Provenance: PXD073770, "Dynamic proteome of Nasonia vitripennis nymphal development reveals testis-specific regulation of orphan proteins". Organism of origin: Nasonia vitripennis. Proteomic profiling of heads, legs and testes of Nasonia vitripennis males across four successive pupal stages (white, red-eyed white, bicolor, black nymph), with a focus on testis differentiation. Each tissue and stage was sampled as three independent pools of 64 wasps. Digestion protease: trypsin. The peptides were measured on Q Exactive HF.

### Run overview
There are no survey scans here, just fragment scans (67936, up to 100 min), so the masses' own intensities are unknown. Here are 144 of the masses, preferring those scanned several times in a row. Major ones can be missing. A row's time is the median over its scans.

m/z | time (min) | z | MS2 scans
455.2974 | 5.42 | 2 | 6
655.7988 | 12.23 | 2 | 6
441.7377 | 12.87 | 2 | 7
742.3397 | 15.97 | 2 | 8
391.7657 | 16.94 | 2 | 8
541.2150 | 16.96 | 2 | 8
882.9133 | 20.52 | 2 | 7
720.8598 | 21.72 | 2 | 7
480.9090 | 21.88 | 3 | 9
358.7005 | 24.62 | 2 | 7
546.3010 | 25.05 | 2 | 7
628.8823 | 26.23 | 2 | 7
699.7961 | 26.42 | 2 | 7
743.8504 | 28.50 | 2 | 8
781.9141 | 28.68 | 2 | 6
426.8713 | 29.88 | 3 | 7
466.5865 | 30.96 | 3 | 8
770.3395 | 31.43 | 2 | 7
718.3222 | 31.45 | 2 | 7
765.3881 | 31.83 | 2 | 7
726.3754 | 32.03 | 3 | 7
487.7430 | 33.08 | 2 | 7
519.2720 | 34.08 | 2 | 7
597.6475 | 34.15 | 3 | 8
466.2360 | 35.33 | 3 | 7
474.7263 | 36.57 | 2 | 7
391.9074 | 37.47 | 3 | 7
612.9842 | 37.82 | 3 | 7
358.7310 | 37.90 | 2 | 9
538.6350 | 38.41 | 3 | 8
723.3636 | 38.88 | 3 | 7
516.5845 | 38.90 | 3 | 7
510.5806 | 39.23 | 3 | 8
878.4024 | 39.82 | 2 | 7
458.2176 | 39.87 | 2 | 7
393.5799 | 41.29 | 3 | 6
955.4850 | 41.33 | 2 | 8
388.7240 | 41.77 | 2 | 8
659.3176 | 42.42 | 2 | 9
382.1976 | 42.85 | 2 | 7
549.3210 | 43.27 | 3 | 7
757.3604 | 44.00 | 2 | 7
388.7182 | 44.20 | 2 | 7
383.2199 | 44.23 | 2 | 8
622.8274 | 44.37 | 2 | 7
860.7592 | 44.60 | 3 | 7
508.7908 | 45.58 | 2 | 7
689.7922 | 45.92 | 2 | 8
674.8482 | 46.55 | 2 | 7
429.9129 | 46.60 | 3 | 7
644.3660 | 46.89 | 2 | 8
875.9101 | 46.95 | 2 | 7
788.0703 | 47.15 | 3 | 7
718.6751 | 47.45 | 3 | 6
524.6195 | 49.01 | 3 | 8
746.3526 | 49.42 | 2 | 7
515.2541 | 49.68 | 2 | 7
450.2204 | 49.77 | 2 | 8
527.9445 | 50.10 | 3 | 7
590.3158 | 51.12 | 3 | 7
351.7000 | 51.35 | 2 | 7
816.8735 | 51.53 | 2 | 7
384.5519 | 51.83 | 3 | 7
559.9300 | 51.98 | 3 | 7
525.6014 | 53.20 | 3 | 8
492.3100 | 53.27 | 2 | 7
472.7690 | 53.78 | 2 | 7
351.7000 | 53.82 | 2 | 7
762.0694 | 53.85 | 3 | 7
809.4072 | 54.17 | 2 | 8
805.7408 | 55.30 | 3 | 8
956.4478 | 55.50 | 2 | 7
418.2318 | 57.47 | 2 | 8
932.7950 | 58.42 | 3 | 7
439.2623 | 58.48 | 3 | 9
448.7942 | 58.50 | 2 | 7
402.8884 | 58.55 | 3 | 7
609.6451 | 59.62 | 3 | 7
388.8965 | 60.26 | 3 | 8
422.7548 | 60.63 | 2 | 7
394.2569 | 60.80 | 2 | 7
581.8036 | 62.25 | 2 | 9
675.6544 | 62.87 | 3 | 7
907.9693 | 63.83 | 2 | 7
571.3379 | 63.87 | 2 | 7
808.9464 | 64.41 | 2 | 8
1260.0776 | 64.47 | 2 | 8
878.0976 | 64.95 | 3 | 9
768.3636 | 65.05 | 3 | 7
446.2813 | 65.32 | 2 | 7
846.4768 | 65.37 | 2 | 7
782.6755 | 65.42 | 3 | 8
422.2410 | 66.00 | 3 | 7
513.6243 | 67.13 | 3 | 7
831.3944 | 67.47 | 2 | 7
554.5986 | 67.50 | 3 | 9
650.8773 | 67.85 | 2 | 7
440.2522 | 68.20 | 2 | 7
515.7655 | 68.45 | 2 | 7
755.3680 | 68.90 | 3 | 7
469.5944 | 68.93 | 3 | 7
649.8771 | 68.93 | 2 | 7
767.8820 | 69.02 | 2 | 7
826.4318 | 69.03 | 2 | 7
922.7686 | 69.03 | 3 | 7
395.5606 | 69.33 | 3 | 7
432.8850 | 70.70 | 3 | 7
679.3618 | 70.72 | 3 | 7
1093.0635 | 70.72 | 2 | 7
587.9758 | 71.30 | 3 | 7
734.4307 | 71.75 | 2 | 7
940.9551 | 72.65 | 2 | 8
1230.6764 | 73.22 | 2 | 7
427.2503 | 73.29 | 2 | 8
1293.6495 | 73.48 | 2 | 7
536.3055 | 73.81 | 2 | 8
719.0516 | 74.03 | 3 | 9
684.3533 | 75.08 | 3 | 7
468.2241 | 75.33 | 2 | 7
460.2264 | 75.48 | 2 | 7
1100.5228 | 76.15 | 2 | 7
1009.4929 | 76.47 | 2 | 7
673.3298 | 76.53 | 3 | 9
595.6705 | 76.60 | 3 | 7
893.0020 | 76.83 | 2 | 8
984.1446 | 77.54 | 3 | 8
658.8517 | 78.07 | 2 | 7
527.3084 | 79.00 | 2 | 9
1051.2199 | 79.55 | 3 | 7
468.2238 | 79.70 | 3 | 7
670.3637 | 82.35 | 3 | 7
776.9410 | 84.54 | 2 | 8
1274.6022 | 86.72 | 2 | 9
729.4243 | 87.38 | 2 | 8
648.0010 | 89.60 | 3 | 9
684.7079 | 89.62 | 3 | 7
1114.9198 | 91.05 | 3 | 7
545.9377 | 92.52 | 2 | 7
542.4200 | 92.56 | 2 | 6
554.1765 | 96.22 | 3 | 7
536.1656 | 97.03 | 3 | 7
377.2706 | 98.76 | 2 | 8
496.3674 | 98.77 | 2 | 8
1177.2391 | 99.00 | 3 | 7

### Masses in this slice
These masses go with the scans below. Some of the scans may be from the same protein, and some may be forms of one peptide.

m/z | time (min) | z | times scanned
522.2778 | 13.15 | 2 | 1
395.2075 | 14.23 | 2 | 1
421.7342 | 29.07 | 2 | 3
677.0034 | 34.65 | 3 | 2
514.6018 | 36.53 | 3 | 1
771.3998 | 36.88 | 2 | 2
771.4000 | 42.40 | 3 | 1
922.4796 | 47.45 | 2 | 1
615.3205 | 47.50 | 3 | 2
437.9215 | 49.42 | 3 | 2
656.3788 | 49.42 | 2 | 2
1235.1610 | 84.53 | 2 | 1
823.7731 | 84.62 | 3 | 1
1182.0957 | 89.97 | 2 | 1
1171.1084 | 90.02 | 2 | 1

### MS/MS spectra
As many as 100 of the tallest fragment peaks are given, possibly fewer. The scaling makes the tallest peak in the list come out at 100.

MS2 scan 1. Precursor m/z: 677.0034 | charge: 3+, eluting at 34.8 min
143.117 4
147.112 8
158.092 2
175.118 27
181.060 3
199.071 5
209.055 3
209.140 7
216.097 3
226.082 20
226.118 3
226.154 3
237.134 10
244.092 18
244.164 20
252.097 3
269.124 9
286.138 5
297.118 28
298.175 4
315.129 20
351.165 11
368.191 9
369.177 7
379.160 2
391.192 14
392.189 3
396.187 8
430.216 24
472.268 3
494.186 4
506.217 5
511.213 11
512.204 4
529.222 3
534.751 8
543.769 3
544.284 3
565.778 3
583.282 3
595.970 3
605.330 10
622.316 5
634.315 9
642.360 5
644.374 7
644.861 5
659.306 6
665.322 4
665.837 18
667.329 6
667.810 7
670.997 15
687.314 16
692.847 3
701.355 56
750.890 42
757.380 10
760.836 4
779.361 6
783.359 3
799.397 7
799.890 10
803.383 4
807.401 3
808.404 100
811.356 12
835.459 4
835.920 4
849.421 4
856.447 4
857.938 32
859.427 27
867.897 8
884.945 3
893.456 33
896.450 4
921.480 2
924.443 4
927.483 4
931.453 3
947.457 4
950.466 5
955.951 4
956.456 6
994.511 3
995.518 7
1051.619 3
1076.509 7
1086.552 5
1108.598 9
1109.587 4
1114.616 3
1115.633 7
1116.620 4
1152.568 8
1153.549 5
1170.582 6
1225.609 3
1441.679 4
Peak identities: y(1) 175.118 | y(3) 391.192 | y(4) 506.217 | y(5) 634.315 | y(7) 859.427 | y(7)++ 430.216 | y(9)++ 565.778 | y(10)++ 622.316 | y(11)++ 665.837 | y(12)++ 701.355 | y(13)++ 750.890 | y(14)++ 808.404 | y(15)++ 857.938 | y(16)++ 893.456 | y(16)+++ 595.970 | b(2) 244.092 | b(3) 315.129 | b(5) 529.222 | b(11) 1170.582 | y(1)-NH3 158.092 | y(12)-NH3++ 692.847 | y(14)-H2O++ 799.397 | y(14)-NH3++ 799.890 | y(15)-NH3++ 849.421 | y(16)-NH3++ 884.945 | b(2)-H2O 226.082 | b(3)-H2O 297.118 | b(4)-H2O 396.187 | b(5)-H2O 511.213 | b(11)-H2O 1152.568 | b(11)-NH3 1153.549 | a(2) 216.097 | precursor-H2O+++ 670.997 | internal PQ 226.118 | internal AVD 286.138
Potential peptides:
* ENAVDVASLRDPQKDTDR (99%)
From: Cytochrome b-c1 complex subunit Rieske, mitochondrial (100114128, A0A7M6UG90)

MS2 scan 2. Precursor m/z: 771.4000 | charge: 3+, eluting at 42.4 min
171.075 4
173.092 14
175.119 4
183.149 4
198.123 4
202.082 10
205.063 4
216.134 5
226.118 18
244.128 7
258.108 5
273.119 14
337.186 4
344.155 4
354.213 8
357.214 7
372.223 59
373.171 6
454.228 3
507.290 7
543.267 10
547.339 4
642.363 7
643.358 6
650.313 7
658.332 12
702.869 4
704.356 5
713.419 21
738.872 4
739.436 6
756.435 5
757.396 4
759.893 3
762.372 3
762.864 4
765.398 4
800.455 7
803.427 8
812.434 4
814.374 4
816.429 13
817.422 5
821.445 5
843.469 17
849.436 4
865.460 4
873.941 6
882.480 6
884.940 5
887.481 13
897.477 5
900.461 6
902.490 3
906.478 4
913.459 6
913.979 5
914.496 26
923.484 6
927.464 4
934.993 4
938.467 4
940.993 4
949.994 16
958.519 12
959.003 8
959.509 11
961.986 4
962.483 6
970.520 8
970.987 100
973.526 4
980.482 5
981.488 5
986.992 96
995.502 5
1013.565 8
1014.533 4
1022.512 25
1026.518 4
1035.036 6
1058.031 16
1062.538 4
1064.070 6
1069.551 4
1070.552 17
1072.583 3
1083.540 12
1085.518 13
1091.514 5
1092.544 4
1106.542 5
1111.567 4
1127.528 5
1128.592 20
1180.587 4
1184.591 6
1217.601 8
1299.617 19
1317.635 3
Peak identities: y(3) 372.223 | y(5) 643.358 | y(6) 756.435 | y(7) 843.469 | y(8) 914.496 | y(9) 1013.565 | y(9)++ 507.290 | y(10) 1128.592 | y(16)++ 913.979 | y(17)++ 970.520 | y(18)++ 1035.036 | y(19)++ 1070.552 | b(2) 173.092 | b(3) 244.128 | b(4) 373.171 | b(10) 1085.518 | b(10)++ 543.267 | b(11) 1184.591 | b(12) 1299.617 | b(12)++ 650.313 | b(18)++ 970.987 | b(20)++ 1083.540 | y(3)-H2O 354.213 | y(8)-NH3 897.477 | y(10)-NH3 1111.567 | y(18)-NH3++ 1026.518 | b(3)-H2O 226.118 | b(18)-H2O++ 961.986 | b(18)-NH3++ 962.483 | a(3) 216.134 | precursor-H2O+++ 765.398
Potential peptides:
* TAAEIERENAVDVASLRDPQK (99%)
From: Cytochrome b-c1 complex subunit Rieske, mitochondrial (100114128, A0A7M6UG90)

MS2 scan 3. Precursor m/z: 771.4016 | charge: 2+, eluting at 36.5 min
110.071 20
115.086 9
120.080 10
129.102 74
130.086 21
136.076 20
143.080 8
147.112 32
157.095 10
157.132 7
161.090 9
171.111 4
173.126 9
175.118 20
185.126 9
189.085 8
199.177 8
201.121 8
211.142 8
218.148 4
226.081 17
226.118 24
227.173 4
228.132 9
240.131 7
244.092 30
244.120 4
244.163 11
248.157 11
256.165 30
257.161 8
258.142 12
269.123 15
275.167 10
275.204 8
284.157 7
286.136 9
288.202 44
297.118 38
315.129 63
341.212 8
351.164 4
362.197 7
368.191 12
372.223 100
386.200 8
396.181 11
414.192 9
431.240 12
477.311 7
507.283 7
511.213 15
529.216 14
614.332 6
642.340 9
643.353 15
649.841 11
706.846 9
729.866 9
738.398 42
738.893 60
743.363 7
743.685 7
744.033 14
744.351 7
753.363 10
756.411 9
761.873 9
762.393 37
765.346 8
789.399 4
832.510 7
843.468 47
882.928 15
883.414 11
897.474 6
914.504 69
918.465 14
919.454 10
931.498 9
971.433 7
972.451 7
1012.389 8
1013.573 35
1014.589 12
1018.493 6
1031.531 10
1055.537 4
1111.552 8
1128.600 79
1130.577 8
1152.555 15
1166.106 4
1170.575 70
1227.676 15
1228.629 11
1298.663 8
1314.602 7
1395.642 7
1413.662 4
Relative to scan 1, this peptide measures about 487.20 Da lighter. The peaks in common include scan 1's b(2), b(3), b(5) and b(11). Moved by the same mass, divided by the ion's charge: scan 1's y(5) to 147.112 (y(1) here), y(7) to 372.223 (y(3) here), y(13)++ to 507.283 (y(9)++ here), y(15)++ to 614.332 (y(11)++ here).
Peak identities: y(1) 147.112 | y(2) 275.167 | y(3) 372.223 | y(5) 643.353 | y(7) 843.468 | y(8) 914.504 | y(9) 1013.573 | y(9)++ 507.283 | y(10) 1128.600 | y(11) 1227.676 | y(11)++ 614.332 | b(2) 244.092 | b(3) 315.129 | b(4) 414.192 | b(5) 529.216 | b(10) 1055.537 | b(11) 1170.575 | y(1)-H2O 129.102 | y(1)-NH3 130.086 | y(2)-H2O 257.161 | y(2)-NH3 258.142 | y(8)-NH3 897.474 | b(2)-H2O 226.081 | b(3)-H2O 297.118 | b(4)-H2O 396.181 | b(5)-H2O 511.213 | b(11)-H2O 1152.555 | a(4) 386.200 | precursor-H2O++ 762.393 | internal AV 171.111 | internal SL-CO 173.126 | internal SL 201.121 | internal PQ 226.118
Potential peptides:
* ENAVDVASLRDPQK (99%)
From: Cytochrome b-c1 complex subunit Rieske, mitochondrial (100114128, A0A7M6UG90)

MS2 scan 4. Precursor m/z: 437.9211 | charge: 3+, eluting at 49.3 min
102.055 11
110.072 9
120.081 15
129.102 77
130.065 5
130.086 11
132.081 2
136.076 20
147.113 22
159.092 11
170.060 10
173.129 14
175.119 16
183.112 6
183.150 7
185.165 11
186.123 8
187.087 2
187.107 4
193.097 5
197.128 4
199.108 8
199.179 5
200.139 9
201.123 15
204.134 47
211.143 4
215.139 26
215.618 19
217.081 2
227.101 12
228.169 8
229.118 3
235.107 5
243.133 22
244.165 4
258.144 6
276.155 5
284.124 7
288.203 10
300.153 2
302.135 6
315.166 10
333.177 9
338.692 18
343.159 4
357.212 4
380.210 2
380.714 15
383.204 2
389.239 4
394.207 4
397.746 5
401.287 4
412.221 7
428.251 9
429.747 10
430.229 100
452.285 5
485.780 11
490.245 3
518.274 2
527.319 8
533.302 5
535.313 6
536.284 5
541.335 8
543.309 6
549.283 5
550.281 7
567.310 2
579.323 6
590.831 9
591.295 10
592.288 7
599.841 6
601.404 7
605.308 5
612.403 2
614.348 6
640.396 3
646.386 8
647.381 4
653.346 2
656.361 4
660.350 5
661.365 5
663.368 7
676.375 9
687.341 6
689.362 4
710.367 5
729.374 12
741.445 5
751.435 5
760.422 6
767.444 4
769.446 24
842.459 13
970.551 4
Peak identities: y(1) 147.113 | y(2) 204.134 | y(3) 333.177 | y(4) 430.229 | y(4)++ 215.618 | y(5) 543.309 | y(6) 614.348 | y(7) 729.374 | y(8) 842.459 | y(9) 970.551 | y(9)++ 485.780 | y(10)++ 535.313 | y(10)+++ 357.212 | y(11)++ 599.841 | b(2) 243.133 | b(7) 769.446 | y(1)-H2O 129.102 | y(1)-NH3 130.086 | y(2)-H2O 186.123 | y(2)-NH3 187.107 | y(3)-H2O 315.166 | y(4)-H2O 412.221 | y(11)-H2O++ 590.831 | b(4)-H2O 452.285 | b(7)-H2O 751.435 | a(2) 215.139 | a(7) 741.445 | internal PEG 284.124 | internal LDA 300.153 | internal KLDA 428.251 | imm E 102.055
Potential peptides:
* IEVKLDAIPEGK (99%)
From: Cytochrome b-c1 complex subunit Rieske, mitochondrial (100114128, A0A7M6UG90)

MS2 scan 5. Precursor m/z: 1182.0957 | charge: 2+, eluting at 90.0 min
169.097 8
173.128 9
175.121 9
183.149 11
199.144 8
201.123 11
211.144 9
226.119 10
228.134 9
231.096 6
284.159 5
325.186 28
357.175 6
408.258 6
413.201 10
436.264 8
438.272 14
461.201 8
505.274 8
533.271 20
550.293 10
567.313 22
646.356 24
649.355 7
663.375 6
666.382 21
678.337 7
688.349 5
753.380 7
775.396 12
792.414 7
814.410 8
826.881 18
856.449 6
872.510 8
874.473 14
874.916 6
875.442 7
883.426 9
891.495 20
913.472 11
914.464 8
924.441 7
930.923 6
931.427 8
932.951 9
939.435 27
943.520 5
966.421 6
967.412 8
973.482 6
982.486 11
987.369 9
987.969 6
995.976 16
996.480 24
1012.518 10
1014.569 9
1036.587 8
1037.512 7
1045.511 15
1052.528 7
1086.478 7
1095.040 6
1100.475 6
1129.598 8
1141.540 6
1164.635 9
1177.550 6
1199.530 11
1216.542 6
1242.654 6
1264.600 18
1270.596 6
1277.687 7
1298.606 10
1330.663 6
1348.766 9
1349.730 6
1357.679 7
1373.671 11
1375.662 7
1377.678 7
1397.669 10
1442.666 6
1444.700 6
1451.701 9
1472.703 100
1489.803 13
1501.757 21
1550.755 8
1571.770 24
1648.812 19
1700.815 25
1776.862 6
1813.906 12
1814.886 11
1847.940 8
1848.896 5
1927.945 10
Peak identities: y(10) 1141.540 | y(12) 1375.662 | y(13) 1472.703 | y(14) 1571.770 | y(15) 1700.815 | y(16) 1813.906 | y(17) 1927.945 | b(3) 226.119 | b(5) 436.264 | b(6) 550.293 | b(7) 663.375 | b(8) 792.414 | b(9) 891.495 | b(13) 1373.671 | b(15) 1648.812 | y(9)-NH3 973.482 | b(6)-NH3 533.271 | b(7)-NH3 646.356 | b(8)-NH3 775.396 | b(9)-NH3 874.473 | a(5) 408.258 | internal PLN 325.186 | internal NLE 357.175 | internal PLNL 438.272 | internal PLNLE 567.313 | internal PLNLEV 666.382
Potential peptides:
* GPAPLNLEVPAYEFQNDIVVVG, carrying a sodium ion in place of a proton (+21.982 Da) at an undetermined site (40%)
From: Cytochrome b-c1 complex subunit Rieske, mitochondrial (100114128, A0A7M6UG90), if the peptide is right

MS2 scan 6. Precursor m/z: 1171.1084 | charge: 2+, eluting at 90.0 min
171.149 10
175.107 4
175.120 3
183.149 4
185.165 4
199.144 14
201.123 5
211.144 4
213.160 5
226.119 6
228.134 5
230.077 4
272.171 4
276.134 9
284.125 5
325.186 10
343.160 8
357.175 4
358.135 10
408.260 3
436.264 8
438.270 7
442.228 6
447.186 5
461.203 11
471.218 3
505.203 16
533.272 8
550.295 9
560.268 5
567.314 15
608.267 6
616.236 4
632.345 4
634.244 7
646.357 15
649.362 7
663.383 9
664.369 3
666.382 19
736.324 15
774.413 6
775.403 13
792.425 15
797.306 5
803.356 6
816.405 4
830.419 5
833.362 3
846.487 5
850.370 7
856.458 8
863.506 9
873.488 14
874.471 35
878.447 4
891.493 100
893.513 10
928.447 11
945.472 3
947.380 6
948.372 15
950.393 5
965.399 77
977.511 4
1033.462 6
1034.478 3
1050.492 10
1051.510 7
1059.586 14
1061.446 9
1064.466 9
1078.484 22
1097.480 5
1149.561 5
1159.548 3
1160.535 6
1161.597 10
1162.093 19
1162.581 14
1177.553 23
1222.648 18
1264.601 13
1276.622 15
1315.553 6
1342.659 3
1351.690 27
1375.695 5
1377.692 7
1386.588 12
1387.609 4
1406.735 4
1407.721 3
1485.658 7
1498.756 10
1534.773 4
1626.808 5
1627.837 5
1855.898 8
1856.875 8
Peak identities: y(2) 175.107 | b(3) 226.119 | b(6) 550.295 | b(7) 663.383 | b(8) 792.425 | b(9) 891.493 | b(11) 1059.586 | b(12) 1222.648 | b(13) 1351.690 | b(14) 1498.756 | b(15) 1626.808 | b(17) 1855.898 | b(6)-NH3 533.272 | b(7)-NH3 646.357 | b(8)-H2O 774.413 | b(8)-NH3 775.403 | b(9)-H2O 873.488 | b(9)-NH3 874.471 | precursor-H2O++ 1162.093 | internal PLN 325.186 | internal NDI 343.160 | internal NLE 357.175 | internal QND 358.135 | internal PLNL 438.270 | internal NDIV 442.228 | internal PAYE 461.203 | internal QNDI 471.218 | internal FQND 505.203 | internal PLNLE 567.314 | internal PLNLEV 666.382
Potential peptides:
* GPAPLNLEVPAYEFQNDIVVVG (99%)
From: Cytochrome b-c1 complex subunit Rieske, mitochondrial (100114128, A0A7M6UG90)
Another precursor seems to contribute: LTDSPC[+57.0215]ALVASMFGWTGNMER, 2+, precursor 1172.04. Ions: y(1) 175.120 | y(9) 1097.480 | y(11) 1315.553 | y(12) 1386.588 | y(13) 1485.658

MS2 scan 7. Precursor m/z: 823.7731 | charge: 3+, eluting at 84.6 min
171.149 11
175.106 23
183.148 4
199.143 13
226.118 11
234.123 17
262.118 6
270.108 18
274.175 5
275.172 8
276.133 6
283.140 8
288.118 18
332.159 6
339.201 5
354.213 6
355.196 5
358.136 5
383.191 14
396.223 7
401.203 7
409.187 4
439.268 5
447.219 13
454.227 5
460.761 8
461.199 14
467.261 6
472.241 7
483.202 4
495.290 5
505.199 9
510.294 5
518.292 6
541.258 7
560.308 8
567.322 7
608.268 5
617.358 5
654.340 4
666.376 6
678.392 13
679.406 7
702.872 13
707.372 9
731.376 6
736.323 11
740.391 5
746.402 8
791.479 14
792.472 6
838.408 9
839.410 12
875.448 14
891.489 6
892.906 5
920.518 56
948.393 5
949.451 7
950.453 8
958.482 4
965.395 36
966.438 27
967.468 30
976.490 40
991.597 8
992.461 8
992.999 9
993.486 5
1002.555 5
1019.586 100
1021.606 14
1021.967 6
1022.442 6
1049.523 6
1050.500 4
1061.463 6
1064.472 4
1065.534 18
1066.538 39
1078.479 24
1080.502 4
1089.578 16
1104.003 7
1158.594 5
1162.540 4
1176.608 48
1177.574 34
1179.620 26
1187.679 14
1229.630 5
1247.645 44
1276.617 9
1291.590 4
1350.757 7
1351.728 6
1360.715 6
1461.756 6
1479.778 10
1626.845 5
Against scan 6, this peptide measures about 128.10 Da heavier. Shared peaks include scan 6's y(2). Moved by the same mass: that scan's b(3) to 354.213 (b(4) here), b(6) to 678.392 (b(7) here), b(7) to 791.479 (b(8) here), b(8) to 920.518 (b(9) here), b(9) to 1019.586 (b(10) here).
Peak identities: y(2) 175.106 | y(3) 274.175 | b(4) 354.213 | b(7) 678.392 | b(8) 791.479 | b(9) 920.518 | b(9)++ 460.761 | b(10) 1019.586 | b(10)++ 510.294 | b(12) 1187.679 | b(13) 1350.757 | b(14) 1479.778 | b(14)++ 740.391 | b(15) 1626.845 | b(10)-NH3 1002.555 | b(14)-H2O 1461.756 | b(14)-H2O++ 731.376 | b(20)-H2O++ 1089.578 | a(10) 991.597 | internal GPA 226.118 | internal PAY 332.159 | internal QND 358.136 | internal APLN 396.223 | internal PAYE 461.199 | internal FQND 505.199 | internal PAYEF 608.268 | internal PLNLEV 666.376 | internal PAYEFQ 736.323
Potential peptides:
* KGPAPLNLEVPAYEFQNDIVVVG (99%)
From: Cytochrome b-c1 complex subunit Rieske, mitochondrial (100114128, A0A7M6UG90)
Another precursor seems to contribute: LAGPQLVQMFIGDGAK, 2+, precursor 822.94. Ions: y(3) 275.172 | b(4) 339.201 | y(5) 447.219 | b(5) 467.261 | y(7) 707.372 | y(8) 838.408 | y(10) 1065.534

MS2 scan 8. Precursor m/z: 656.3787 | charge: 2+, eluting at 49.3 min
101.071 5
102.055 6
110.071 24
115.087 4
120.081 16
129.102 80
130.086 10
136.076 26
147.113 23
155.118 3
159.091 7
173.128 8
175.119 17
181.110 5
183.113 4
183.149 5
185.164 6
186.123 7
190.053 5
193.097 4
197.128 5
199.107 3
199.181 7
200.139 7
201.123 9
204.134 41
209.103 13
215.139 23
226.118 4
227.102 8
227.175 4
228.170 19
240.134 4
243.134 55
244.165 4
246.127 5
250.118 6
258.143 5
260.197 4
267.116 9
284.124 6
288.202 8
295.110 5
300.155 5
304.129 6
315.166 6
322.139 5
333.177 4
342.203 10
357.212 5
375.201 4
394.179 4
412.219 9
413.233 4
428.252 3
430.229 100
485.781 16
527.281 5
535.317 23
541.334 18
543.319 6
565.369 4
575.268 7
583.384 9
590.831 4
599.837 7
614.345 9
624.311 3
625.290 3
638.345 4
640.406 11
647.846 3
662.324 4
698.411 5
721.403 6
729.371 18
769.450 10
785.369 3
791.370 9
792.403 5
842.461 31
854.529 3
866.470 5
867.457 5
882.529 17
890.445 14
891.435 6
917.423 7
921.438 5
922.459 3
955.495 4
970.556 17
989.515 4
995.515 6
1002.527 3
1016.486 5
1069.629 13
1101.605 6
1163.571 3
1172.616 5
Same neutral mass as scan 4, at another charge and at about the same time. Recurring here: scan 4's y(5), y(6), y(7), y(8), y(9), y(9)++, y(10)++ and y(11)++.
Peak identities: y(1) 147.113 | y(2) 204.134 | y(3) 333.177 | y(4) 430.229 | y(5) 543.319 | y(6) 614.345 | y(7) 729.371 | y(8) 842.461 | y(9) 970.556 | y(9)++ 485.781 | y(10) 1069.629 | y(10)++ 535.317 | y(11)++ 599.837 | b(2) 243.134 | b(3) 342.203 | b(5) 583.384 | b(6) 698.411 | b(7) 769.450 | b(8) 882.529 | y(1)-H2O 129.102 | y(1)-NH3 130.086 | y(2)-H2O 186.123 | y(3)-H2O 315.166 | y(4)-H2O 412.219 | y(11)-H2O++ 590.831 | b(5)-H2O 565.369 | a(2) 215.139 | a(8) 854.529 | internal PE-CO 199.107 | internal PE 227.102 | internal VK 228.170 | internal PEG 284.124 | internal LDA 300.155 | internal EVK 357.212 | internal KLDA 428.252 | imm E 102.055
Potential peptides:
* IEVKLDAIPEGK (99%)
From: Cytochrome b-c1 complex subunit Rieske, mitochondrial (100114128, A0A7M6UG90)
Another precursor seems to contribute: M[+15.9949]FVDLNPDSEK, 2+, precursor 655.80. Ions: b(2) 295.110 | b(3) 394.179 | y(5) 575.268 | y(8) 917.423 | y(9) 1016.486

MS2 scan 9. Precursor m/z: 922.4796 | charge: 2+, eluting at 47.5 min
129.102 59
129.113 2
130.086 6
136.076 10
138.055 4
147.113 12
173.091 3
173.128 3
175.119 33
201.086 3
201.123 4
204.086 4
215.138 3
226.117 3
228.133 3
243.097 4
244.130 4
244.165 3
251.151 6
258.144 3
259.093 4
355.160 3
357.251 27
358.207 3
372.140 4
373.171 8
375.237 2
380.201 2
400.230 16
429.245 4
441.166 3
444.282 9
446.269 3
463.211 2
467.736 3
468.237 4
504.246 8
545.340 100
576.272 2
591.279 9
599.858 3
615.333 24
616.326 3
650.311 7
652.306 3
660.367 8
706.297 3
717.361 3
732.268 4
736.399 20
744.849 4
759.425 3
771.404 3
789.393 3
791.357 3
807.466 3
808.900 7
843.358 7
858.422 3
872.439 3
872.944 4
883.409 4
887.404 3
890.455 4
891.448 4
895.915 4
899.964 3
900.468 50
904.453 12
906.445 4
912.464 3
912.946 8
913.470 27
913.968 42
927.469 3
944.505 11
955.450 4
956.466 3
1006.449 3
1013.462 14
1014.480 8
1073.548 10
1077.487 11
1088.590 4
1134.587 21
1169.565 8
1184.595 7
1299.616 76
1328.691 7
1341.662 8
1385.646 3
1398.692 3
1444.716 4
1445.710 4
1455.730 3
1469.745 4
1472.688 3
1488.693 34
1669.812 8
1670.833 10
Against scan 2, the neutral mass is about 468.23 Da lighter. The peaks in common include that scan's b(2), b(3), b(4), b(11), b(12) and b(12)++. Moved by the same mass: scan 2's y(5) to 175.119 (y(1) here), y(7) to 375.237 (y(3) here), y(8) to 446.269 (y(4) here), y(9) to 545.340 (y(5) here), y(10) to 660.367 (y(6) here).
Peak identities: y(1) 175.119 | y(3) 375.237 | y(4) 446.269 | y(5) 545.340 | y(6) 660.367 | y(7) 759.425 | y(9) 944.505 | y(10) 1073.548 | y(11)++ 615.333 | y(13)++ 736.399 | b(2) 173.091 | b(3) 244.130 | b(4) 373.171 | b(7) 771.404 | b(9) 1014.480 | b(11) 1184.595 | b(12) 1299.616 | b(12)++ 650.311 | b(13) 1398.692 | b(14) 1469.745 | b(16) 1669.812 | y(3)-NH3 358.207 | y(4)-NH3 429.245 | y(12)-NH3 1341.662 | b(3)-H2O 226.117 | b(4)-H2O 355.160 | b(5)-H2O 468.237 | b(8)-NH3 883.409 | precursor-H2O++ 913.470 | precursor-NH3++ 913.968 | internal SL-CO 173.128 | internal AE 201.086 | internal SL 201.123 | internal VAS 258.144 | imm R 129.113
Potential peptides:
* TAAEIERENAVDVASLR (99%)
From: Cytochrome b-c1 complex subunit Rieske, mitochondrial (100114128, A0A7M6UG90)

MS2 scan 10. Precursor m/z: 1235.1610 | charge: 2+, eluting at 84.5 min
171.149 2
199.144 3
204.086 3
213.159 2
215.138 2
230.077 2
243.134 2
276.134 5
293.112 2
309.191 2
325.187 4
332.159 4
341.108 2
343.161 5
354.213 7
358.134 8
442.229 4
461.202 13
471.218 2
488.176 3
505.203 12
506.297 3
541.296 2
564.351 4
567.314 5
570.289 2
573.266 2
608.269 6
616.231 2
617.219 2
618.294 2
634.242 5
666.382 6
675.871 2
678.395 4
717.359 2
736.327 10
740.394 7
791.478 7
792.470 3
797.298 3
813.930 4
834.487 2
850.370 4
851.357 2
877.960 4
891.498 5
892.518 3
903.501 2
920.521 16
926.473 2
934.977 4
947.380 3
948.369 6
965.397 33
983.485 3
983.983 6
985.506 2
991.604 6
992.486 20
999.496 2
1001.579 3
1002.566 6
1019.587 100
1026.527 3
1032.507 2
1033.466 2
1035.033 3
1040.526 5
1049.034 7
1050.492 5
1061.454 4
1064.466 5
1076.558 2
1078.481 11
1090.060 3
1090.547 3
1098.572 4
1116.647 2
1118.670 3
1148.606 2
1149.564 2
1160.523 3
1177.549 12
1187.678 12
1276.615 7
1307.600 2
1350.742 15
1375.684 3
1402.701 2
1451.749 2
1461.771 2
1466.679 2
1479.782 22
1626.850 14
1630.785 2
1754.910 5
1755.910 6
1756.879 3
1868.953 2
The same neutral mass as scan 7, at another charge and at about the same time. Recurring here: scan 7's b(8), b(9), b(10), b(12), b(13), b(14), b(14)++ and b(15).
Peak identities: b(4) 354.213 | b(6) 564.351 | b(7) 678.395 | b(8) 791.478 | b(9) 920.521 | b(10) 1019.587 | b(11) 1116.647 | b(12) 1187.678 | b(13) 1350.742 | b(13)++ 675.871 | b(14) 1479.782 | b(14)++ 740.394 | b(15) 1626.850 | b(15)++ 813.930 | b(16) 1754.910 | b(16)++ 877.960 | b(17) 1868.953 | b(17)++ 934.977 | b(18)++ 992.486 | b(19)++ 1049.034 | b(20)++ 1098.572 | b(9)-NH3 903.501 | b(10)-H2O 1001.579 | b(10)-NH3 1002.566 | b(14)-H2O 1461.771 | b(17)-NH3++ 926.473 | b(18)-H2O++ 983.485 | b(18)-NH3++ 983.983 | b(19)-NH3++ 1040.526 | b(20)-NH3++ 1090.060 | internal VV-CO 171.149 | internal VV 199.144 | internal IV 213.159 | internal LE-CO 215.138 | internal ND 230.077 | internal LE 243.134 | internal FQ 276.134 | internal YE 293.112 | internal PLN 325.187 | internal PAY 332.159 | internal NDI 343.161 | internal QND 358.134 | internal NDIV 442.229 | internal PAYE 461.202 | internal QNDI 471.218 | internal FQND 505.203 | internal PLNLE 567.314 | internal PAYEF 608.269 | internal PLNLEV 666.382 | internal PAYEFQ 736.327 | b(16) 13C 1755.910
Potential peptides:
* KGPAPLNLEVPAYEFQNDIVVVG (99%)
From: Cytochrome b-c1 complex subunit Rieske, mitochondrial (100114128, A0A7M6UG90)

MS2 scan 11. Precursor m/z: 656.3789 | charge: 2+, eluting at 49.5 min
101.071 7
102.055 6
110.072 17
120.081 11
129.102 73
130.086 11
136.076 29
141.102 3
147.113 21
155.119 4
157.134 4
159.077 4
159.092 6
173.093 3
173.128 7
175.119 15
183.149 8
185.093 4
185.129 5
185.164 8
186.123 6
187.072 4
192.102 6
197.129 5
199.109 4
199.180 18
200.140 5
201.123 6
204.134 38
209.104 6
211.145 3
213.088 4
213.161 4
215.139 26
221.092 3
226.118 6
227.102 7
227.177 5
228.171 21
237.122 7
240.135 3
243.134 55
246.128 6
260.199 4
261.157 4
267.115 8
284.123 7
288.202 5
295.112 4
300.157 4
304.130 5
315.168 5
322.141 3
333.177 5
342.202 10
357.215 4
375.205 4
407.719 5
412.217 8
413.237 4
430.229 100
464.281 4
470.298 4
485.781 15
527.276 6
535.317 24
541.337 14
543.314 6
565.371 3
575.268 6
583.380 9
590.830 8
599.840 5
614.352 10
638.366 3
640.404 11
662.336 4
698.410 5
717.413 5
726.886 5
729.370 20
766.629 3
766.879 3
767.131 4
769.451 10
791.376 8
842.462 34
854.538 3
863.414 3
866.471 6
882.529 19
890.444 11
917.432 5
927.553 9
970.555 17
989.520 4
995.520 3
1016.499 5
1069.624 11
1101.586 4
The same precursor as scan 8 and at about the same time. The peaks in common include scan 8's y(6), y(7), y(8), y(9), y(9)++, y(10), y(10)++ and y(11)++.
Peak identities: y(1) 147.113 | y(2) 204.134 | y(3) 333.177 | y(4) 430.229 | y(5) 543.314 | y(6) 614.352 | y(7) 729.370 | y(8) 842.462 | y(9) 970.555 | y(9)++ 485.781 | y(10) 1069.624 | y(10)++ 535.317 | y(11)++ 599.840 | b(2) 243.134 | b(3) 342.202 | b(4) 470.298 | b(5) 583.380 | b(6) 698.410 | b(7) 769.451 | b(8) 882.529 | y(1)-H2O 129.102 | y(1)-NH3 130.086 | y(2)-H2O 186.123 | y(3)-H2O 315.168 | y(4)-H2O 412.217 | y(11)-H2O++ 590.830 | b(5)-H2O 565.371 | a(2) 215.139 | a(8) 854.538 | internal AI-CO 157.134 | internal DA-CO 159.077 | internal IP-CO 183.149 | internal AI 185.129 | internal DA 187.072 | internal PE-CO 199.109 | internal IP 211.145 | internal PE 227.102 | internal VK 228.171 | internal PEG 284.123 | internal LDA 300.157 | internal EVK 357.215 | internal LDAI 413.237 | imm E 102.055
Potential peptides:
* IEVKLDAIPEGK (99%)
From: Cytochrome b-c1 complex subunit Rieske, mitochondrial (100114128, A0A7M6UG90)

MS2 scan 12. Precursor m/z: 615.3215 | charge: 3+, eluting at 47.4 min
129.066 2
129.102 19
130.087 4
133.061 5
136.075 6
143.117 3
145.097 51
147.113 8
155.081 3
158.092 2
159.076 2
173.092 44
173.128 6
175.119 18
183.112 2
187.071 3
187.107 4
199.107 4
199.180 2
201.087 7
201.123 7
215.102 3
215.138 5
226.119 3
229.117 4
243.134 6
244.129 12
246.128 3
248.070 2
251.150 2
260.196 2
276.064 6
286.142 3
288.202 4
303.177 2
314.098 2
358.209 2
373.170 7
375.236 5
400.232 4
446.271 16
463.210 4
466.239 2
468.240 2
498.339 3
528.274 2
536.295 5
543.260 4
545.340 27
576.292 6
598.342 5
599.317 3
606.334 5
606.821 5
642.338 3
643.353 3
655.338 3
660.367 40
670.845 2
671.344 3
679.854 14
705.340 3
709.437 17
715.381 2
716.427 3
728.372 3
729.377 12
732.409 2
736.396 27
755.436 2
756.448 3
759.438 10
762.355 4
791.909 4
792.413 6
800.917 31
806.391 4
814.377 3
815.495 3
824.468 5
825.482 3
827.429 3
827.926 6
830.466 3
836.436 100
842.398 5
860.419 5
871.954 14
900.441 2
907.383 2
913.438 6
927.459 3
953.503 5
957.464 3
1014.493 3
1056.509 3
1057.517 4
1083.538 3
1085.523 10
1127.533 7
Same neutral mass as scan 9, in a different charge state and at about the same time. The peaks in common include scan 9's b(9), y(1), y(3), y(4), y(5), y(6), y(7) and y(13)++.
Peak identities: y(1) 175.119 | y(2) 288.202 | y(3) 375.236 | y(4) 446.271 | y(5) 545.340 | y(6) 660.367 | y(7) 759.438 | y(8) 830.466 | y(12)++ 679.854 | y(13)++ 736.396 | y(14)++ 800.917 | y(15)++ 836.436 | y(16)++ 871.954 | b(2) 173.092 | b(3) 244.129 | b(4) 373.170 | b(8) 900.441 | b(9) 1014.493 | b(10) 1085.523 | b(10)++ 543.260 | y(1)-NH3 158.092 | y(3)-NH3 358.209 | y(10)-H2O++ 528.274 | y(11)-H2O++ 606.334 | y(11)-NH3++ 606.821 | y(12)-H2O++ 670.845 | y(12)-NH3++ 671.344 | y(14)-H2O++ 791.909 | y(15)-H2O++ 827.429 | y(15)-NH3++ 827.926 | b(2)-H2O 155.081 | b(3)-H2O 226.119 | b(5)-H2O 468.240 | a(2) 145.097 | internal AS 159.076 | internal SL-CO 173.128 | internal SL-H2O 183.112 | internal VD-CO 187.107 | internal AE 201.087 | internal SL 201.123 | internal VD 215.102 | internal EI-CO 215.138 | internal EI 243.134 | internal AVD 286.142 | y(14)-H2O++ 13C 792.413
Potential peptides:
* TAAEIERENAVDVASLR (99%)
From: Cytochrome b-c1 complex subunit Rieske, mitochondrial (100114128, A0A7M6UG90)

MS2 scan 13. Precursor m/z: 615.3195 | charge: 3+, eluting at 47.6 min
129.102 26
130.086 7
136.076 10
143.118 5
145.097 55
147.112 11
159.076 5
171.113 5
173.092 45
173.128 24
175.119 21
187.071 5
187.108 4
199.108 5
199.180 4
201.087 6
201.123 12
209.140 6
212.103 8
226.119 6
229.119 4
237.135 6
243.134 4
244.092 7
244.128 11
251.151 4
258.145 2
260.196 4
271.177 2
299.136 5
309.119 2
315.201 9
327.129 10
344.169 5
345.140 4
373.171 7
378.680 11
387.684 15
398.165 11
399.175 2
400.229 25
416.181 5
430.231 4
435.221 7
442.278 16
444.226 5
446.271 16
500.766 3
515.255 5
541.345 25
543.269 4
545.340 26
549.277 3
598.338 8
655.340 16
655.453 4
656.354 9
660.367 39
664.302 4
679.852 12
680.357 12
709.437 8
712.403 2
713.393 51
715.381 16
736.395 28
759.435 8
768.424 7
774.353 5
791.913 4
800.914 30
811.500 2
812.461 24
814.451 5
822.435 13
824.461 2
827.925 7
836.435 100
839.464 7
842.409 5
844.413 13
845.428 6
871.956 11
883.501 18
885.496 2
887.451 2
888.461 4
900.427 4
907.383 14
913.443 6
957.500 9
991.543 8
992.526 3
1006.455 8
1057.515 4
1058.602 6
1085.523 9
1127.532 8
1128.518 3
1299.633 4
The same precursor as scan 12 and at about the same time. Shared peaks include scan 12's y(5), y(6), y(7), y(12)++, y(13)++, y(14)++, y(15)++ and y(16)++.
Peak identities: y(1) 175.119 | y(4) 446.271 | y(5) 545.340 | y(6) 660.367 | y(7) 759.435 | y(12)++ 679.852 | y(13)++ 736.395 | y(14)++ 800.914 | y(15)++ 836.435 | y(16)++ 871.956 | b(2) 173.092 | b(3) 244.128 | b(4) 373.171 | b(10) 1085.523 | b(10)++ 543.269 | y(2)-NH3 271.177 | y(8)-H2O 812.461 | y(14)-H2O++ 791.913 | y(15)-NH3++ 827.925 | b(3)-H2O 226.119 | a(2) 145.097 | internal AV-CO 143.118 | internal AS 159.076 | internal AV 171.113 | internal SL-CO 173.128 | internal AE 201.087 | internal SL 201.123 | internal EI 243.134 | internal EN 244.092 | internal VAS 258.145 | y(12)++ 13C 680.357
Potential peptides:
* TAAEIERENAVDVASLR (99%)
From: Cytochrome b-c1 complex subunit Rieske, mitochondrial (100114128, A0A7M6UG90)

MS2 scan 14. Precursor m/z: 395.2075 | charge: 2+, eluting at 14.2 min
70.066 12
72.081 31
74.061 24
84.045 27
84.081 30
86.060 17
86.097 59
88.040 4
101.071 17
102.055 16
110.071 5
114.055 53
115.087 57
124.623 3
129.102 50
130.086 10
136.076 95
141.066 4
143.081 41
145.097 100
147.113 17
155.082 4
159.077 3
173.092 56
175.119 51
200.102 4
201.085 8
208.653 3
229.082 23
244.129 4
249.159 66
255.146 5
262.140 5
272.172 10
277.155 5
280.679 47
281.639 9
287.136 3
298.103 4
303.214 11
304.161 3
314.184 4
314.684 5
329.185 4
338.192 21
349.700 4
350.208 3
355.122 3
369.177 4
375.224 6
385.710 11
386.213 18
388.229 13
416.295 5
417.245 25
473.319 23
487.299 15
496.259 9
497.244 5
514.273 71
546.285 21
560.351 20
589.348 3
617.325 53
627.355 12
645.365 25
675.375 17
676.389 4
Compared with scan 13, the neutral mass is about 1054.54 Da lighter. The peaks in common include that scan's b(2), b(3) and y(1).
Peak identities: y(1) 175.119 | y(2) 304.161 | y(3) 417.245 | y(4) 546.285 | y(5) 617.325 | b(2) 173.092 | b(3) 244.129 | y(2)-NH3 287.136 | b(2)-H2O 155.082 | a(1) 74.061 | a(2) 145.097 | imm E-H2O 84.045 | imm L/I 86.097 | imm E 102.055
Potential peptides:
* TAAEIER (90%)
* ATAELER (10%)
The fragments do not clearly separate these candidates.
From: Cytochrome b-c1 complex subunit Rieske, mitochondrial (100114128, A0A7M6UG90)

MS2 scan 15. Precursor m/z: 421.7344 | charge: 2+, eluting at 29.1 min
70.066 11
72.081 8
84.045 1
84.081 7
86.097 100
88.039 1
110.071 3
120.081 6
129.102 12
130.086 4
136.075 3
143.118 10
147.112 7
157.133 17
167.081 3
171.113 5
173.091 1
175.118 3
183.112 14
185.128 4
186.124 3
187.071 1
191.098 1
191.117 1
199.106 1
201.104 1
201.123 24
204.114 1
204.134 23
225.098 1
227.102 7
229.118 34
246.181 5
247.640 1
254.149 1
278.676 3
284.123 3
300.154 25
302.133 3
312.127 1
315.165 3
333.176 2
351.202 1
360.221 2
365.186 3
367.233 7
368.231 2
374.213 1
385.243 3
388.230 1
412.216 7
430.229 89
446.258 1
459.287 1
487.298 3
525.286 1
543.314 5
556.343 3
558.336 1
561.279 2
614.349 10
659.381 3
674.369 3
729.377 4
Compared with scan 4, this peptide measures about 469.29 Da lighter. Shared peaks include scan 4's y(1), y(2), y(3), y(4), y(5), y(6) and y(7). Shifted by that mass: scan 4's b(7) to 300.154 (b(3) here).
Peak identities: y(1) 147.112 | y(2) 204.134 | y(3) 333.176 | y(4) 430.229 | y(5) 543.314 | y(6) 614.349 | y(7) 729.377 | b(2) 229.118 | b(3) 300.154 | y(1)-H2O 129.102 | y(1)-NH3 130.086 | y(2)-H2O 186.124 | y(3)-H2O 315.165 | y(4)-H2O 412.216 | a(2) 201.123 | internal AI-CO 157.133 | internal AI 185.128 | internal DA 187.071 | internal PE-CO 199.106 | internal PE 227.102 | internal PEG 284.123 | imm P 70.066 | imm E-H2O 84.045 | imm K-NH3 84.081 | imm L/I 86.097 | imm D 88.039
Potential peptides:
* LDAIPEGK (99%)
From: Cytochrome b-c1 complex subunit Rieske, mitochondrial (100114128, A0A7M6UG90)

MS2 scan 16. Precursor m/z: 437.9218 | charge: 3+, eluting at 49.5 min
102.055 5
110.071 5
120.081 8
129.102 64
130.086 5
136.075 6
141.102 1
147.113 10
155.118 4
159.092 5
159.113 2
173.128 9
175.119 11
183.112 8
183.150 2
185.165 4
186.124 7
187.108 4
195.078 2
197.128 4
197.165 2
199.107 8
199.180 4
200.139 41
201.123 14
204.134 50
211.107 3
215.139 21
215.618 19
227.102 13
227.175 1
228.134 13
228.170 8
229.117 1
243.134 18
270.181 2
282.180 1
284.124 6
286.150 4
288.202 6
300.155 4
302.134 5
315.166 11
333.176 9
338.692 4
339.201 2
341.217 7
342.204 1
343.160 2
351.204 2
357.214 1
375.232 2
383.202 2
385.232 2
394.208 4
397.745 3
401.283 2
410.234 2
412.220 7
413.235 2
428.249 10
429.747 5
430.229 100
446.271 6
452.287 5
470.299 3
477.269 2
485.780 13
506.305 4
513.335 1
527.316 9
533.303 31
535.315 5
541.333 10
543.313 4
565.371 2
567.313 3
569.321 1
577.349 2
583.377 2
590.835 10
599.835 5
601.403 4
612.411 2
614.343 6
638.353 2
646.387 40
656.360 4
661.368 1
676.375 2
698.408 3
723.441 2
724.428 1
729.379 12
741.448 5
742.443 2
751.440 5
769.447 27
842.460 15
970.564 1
The same neutral mass as scan 11, in a different charge state and at about the same time. The peaks in common include that scan's y(5), y(6), y(7), y(8), y(9), y(9)++, y(10)++ and y(11)++.
Peak identities: y(1) 147.113 | y(2) 204.134 | y(3) 333.176 | y(4) 430.229 | y(4)++ 215.618 | y(5) 543.313 | y(6) 614.343 | y(7) 729.379 | y(8) 842.460 | y(9) 970.564 | y(9)++ 485.780 | y(10)++ 535.315 | y(10)+++ 357.214 | y(11)++ 599.835 | b(2) 243.134 | b(3) 342.204 | b(4) 470.299 | b(5) 583.377 | b(6) 698.408 | b(7) 769.447 | y(1)-H2O 129.102 | y(1)-NH3 130.086 | y(2)-H2O 186.124 | y(2)-NH3 187.108 | y(3)-H2O 315.166 | y(4)-H2O 412.220 | y(9)-NH3++ 477.269 | y(11)-H2O++ 590.835 | b(4)-H2O 452.287 | b(5)-H2O 565.371 | b(7)-H2O 751.440 | a(2) 215.139 | a(7) 741.448 | internal PE-CO 199.107 | internal EV-CO 201.123 | internal EV-H2O 211.107 | internal PE 227.102 | internal VK 228.170 | internal EV 229.117 | internal AIP 282.180 | internal PEG 284.124 | internal LDA 300.155 | internal KLDA 428.249 | imm E 102.055
Potential peptides:
* IEVKLDAIPEGK (99%)
From: Cytochrome b-c1 complex subunit Rieske, mitochondrial (100114128, A0A7M6UG90)

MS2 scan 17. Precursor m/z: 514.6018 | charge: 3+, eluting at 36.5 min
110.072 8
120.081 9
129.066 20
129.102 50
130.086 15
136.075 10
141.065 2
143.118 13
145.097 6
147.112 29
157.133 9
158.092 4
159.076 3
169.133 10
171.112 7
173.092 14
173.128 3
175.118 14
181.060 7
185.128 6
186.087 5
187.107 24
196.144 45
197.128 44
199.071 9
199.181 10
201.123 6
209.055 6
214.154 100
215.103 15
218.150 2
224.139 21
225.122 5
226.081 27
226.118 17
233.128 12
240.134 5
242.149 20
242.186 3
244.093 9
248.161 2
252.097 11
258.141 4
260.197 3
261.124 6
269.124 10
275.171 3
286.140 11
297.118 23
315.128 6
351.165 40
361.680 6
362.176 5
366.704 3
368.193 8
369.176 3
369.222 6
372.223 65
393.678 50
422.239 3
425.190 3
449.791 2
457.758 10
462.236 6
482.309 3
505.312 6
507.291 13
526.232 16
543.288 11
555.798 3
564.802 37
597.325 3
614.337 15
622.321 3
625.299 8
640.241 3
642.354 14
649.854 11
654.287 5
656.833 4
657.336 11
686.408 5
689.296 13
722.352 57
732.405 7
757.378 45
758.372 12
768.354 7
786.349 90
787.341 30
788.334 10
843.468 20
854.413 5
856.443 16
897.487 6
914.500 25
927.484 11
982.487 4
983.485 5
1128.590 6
The same neutral mass as scan 3, at another charge and at about the same time. Shared peaks include that scan's y(1), y(2), y(3), y(7), y(8), y(9)++, y(10) and y(11)++.
Peak identities: y(1) 147.112 | y(2) 275.171 | y(3) 372.223 | y(7) 843.468 | y(7)++ 422.239 | y(8) 914.500 | y(8)++ 457.758 | y(9)++ 507.291 | y(10) 1128.590 | y(10)++ 564.802 | y(11)++ 614.337 | y(12)++ 649.854 | b(2) 244.093 | b(3) 315.128 | b(8) 786.349 | y(1)-H2O 129.102 | y(1)-NH3 130.086 | y(2)-NH3 258.141 | y(8)-NH3 897.487 | y(10)-H2O++ 555.798 | b(2)-H2O 226.081 | b(3)-H2O 297.118 | b(8)-H2O 768.354 | internal AVD 286.140
Potential peptides:
* ENAVDVASLRDPQK (99%)
From: Cytochrome b-c1 complex subunit Rieske, mitochondrial (100114128, A0A7M6UG90)

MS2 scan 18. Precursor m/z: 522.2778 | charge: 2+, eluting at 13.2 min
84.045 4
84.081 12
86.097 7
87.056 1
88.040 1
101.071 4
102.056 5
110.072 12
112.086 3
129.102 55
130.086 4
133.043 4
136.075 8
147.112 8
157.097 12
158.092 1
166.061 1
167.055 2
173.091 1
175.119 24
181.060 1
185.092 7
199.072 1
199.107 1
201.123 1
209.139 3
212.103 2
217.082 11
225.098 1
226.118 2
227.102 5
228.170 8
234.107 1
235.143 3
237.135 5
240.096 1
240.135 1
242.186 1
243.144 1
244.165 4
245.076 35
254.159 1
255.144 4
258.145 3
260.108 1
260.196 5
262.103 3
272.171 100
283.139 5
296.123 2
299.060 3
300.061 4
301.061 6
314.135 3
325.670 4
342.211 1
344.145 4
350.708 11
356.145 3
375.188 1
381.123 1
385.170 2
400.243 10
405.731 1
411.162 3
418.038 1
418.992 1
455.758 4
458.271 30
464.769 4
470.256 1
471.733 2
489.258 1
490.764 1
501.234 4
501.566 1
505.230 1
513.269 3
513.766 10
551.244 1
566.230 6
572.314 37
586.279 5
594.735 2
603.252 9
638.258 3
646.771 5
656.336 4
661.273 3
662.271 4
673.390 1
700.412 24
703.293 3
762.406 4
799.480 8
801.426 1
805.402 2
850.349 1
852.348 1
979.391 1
Peak identities: y(1) 175.119 | y(4) 458.271 | y(5) 572.314 | y(6) 700.412 | y(6)++ 350.708 | y(7) 799.480 | y(7)++ 400.243 | y(8)++ 464.769 | b(2) 245.076 | b(3) 344.145 | b(5) 586.279 | y(1)-NH3 158.092 | y(8)-H2O++ 455.758 | a(1) 88.040 | a(2) 217.082 | precursor-H2O++ 513.269 | precursor-NH3++ 513.766 | internal VKN 342.211 | imm E-H2O 84.045 | imm K-NH3 84.081 | imm N 87.056 | imm E 102.056 | imm R-NH3 112.086
Potential peptides:
* DEVKNPSVR (99%)
From: Cytochrome b-c1 complex subunit Rieske, mitochondrial (100114128, A0A7M6UG90)

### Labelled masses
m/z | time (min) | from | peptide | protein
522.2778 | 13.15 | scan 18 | DEVKNPSVR | Cytochrome b-c1 complex subunit Rieske, mitochondrial (A0A7M6UG90)
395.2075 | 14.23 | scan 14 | TAAEIER | Cytochrome b-c1 complex subunit Rieske, mitochondrial (A0A7M6UG90)
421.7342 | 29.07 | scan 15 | LDAIPEGK | Cytochrome b-c1 complex subunit Rieske, mitochondrial (A0A7M6UG90)
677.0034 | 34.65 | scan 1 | ENAVDVASLRDPQKDTDR | Cytochrome b-c1 complex subunit Rieske, mitochondrial (A0A7M6UG90)
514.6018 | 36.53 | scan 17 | ENAVDVASLRDPQK | Cytochrome b-c1 complex subunit Rieske, mitochondrial (A0A7M6UG90)
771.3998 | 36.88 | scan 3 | ENAVDVASLRDPQK | Cytochrome b-c1 complex subunit Rieske, mitochondrial (A0A7M6UG90)
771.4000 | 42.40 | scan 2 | TAAEIERENAVDVASLRDPQK | Cytochrome b-c1 complex subunit Rieske, mitochondrial (A0A7M6UG90)
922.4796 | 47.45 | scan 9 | TAAEIERENAVDVASLR | Cytochrome b-c1 complex subunit Rieske, mitochondrial (A0A7M6UG90)
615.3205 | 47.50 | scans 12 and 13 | TAAEIERENAVDVASLR | Cytochrome b-c1 complex subunit Rieske, mitochondrial (A0A7M6UG90)
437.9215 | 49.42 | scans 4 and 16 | IEVKLDAIPEGK | Cytochrome b-c1 complex subunit Rieske, mitochondrial (A0A7M6UG90)
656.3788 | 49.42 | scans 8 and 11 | IEVKLDAIPEGK | Cytochrome b-c1 complex subunit Rieske, mitochondrial (A0A7M6UG90)
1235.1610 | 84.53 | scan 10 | KGPAPLNLEVPAYEFQNDIVVVG | Cytochrome b-c1 complex subunit Rieske, mitochondrial (A0A7M6UG90)
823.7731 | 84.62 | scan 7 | KGPAPLNLEVPAYEFQNDIVVVG | Cytochrome b-c1 complex subunit Rieske, mitochondrial (A0A7M6UG90)
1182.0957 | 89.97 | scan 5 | GPAPLNLEVPAYEFQNDIVVVG, carrying a sodium ion in place of a proton (+21.982 Da) at an undetermined site (only a guess) | Cytochrome b-c1 complex subunit Rieske, mitochondrial (A0A7M6UG90), if the peptide is right
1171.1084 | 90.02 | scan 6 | GPAPLNLEVPAYEFQNDIVVVG | Cytochrome b-c1 complex subunit Rieske, mitochondrial (A0A7M6UG90)

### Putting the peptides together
- Scans 1, 2, 3, 4, 6, 7, 8, 9, 10, 11, 12, 13, 14, 15, 16, 17 and 18: 10 peptides of Cytochrome b-c1 complex subunit Rieske, mitochondrial (100114128, A0A7M6UG90). These scans cover residues 96-104, 154-165, 182-206 and 253-275 of its 275 residues. Scan 5 may belong here too.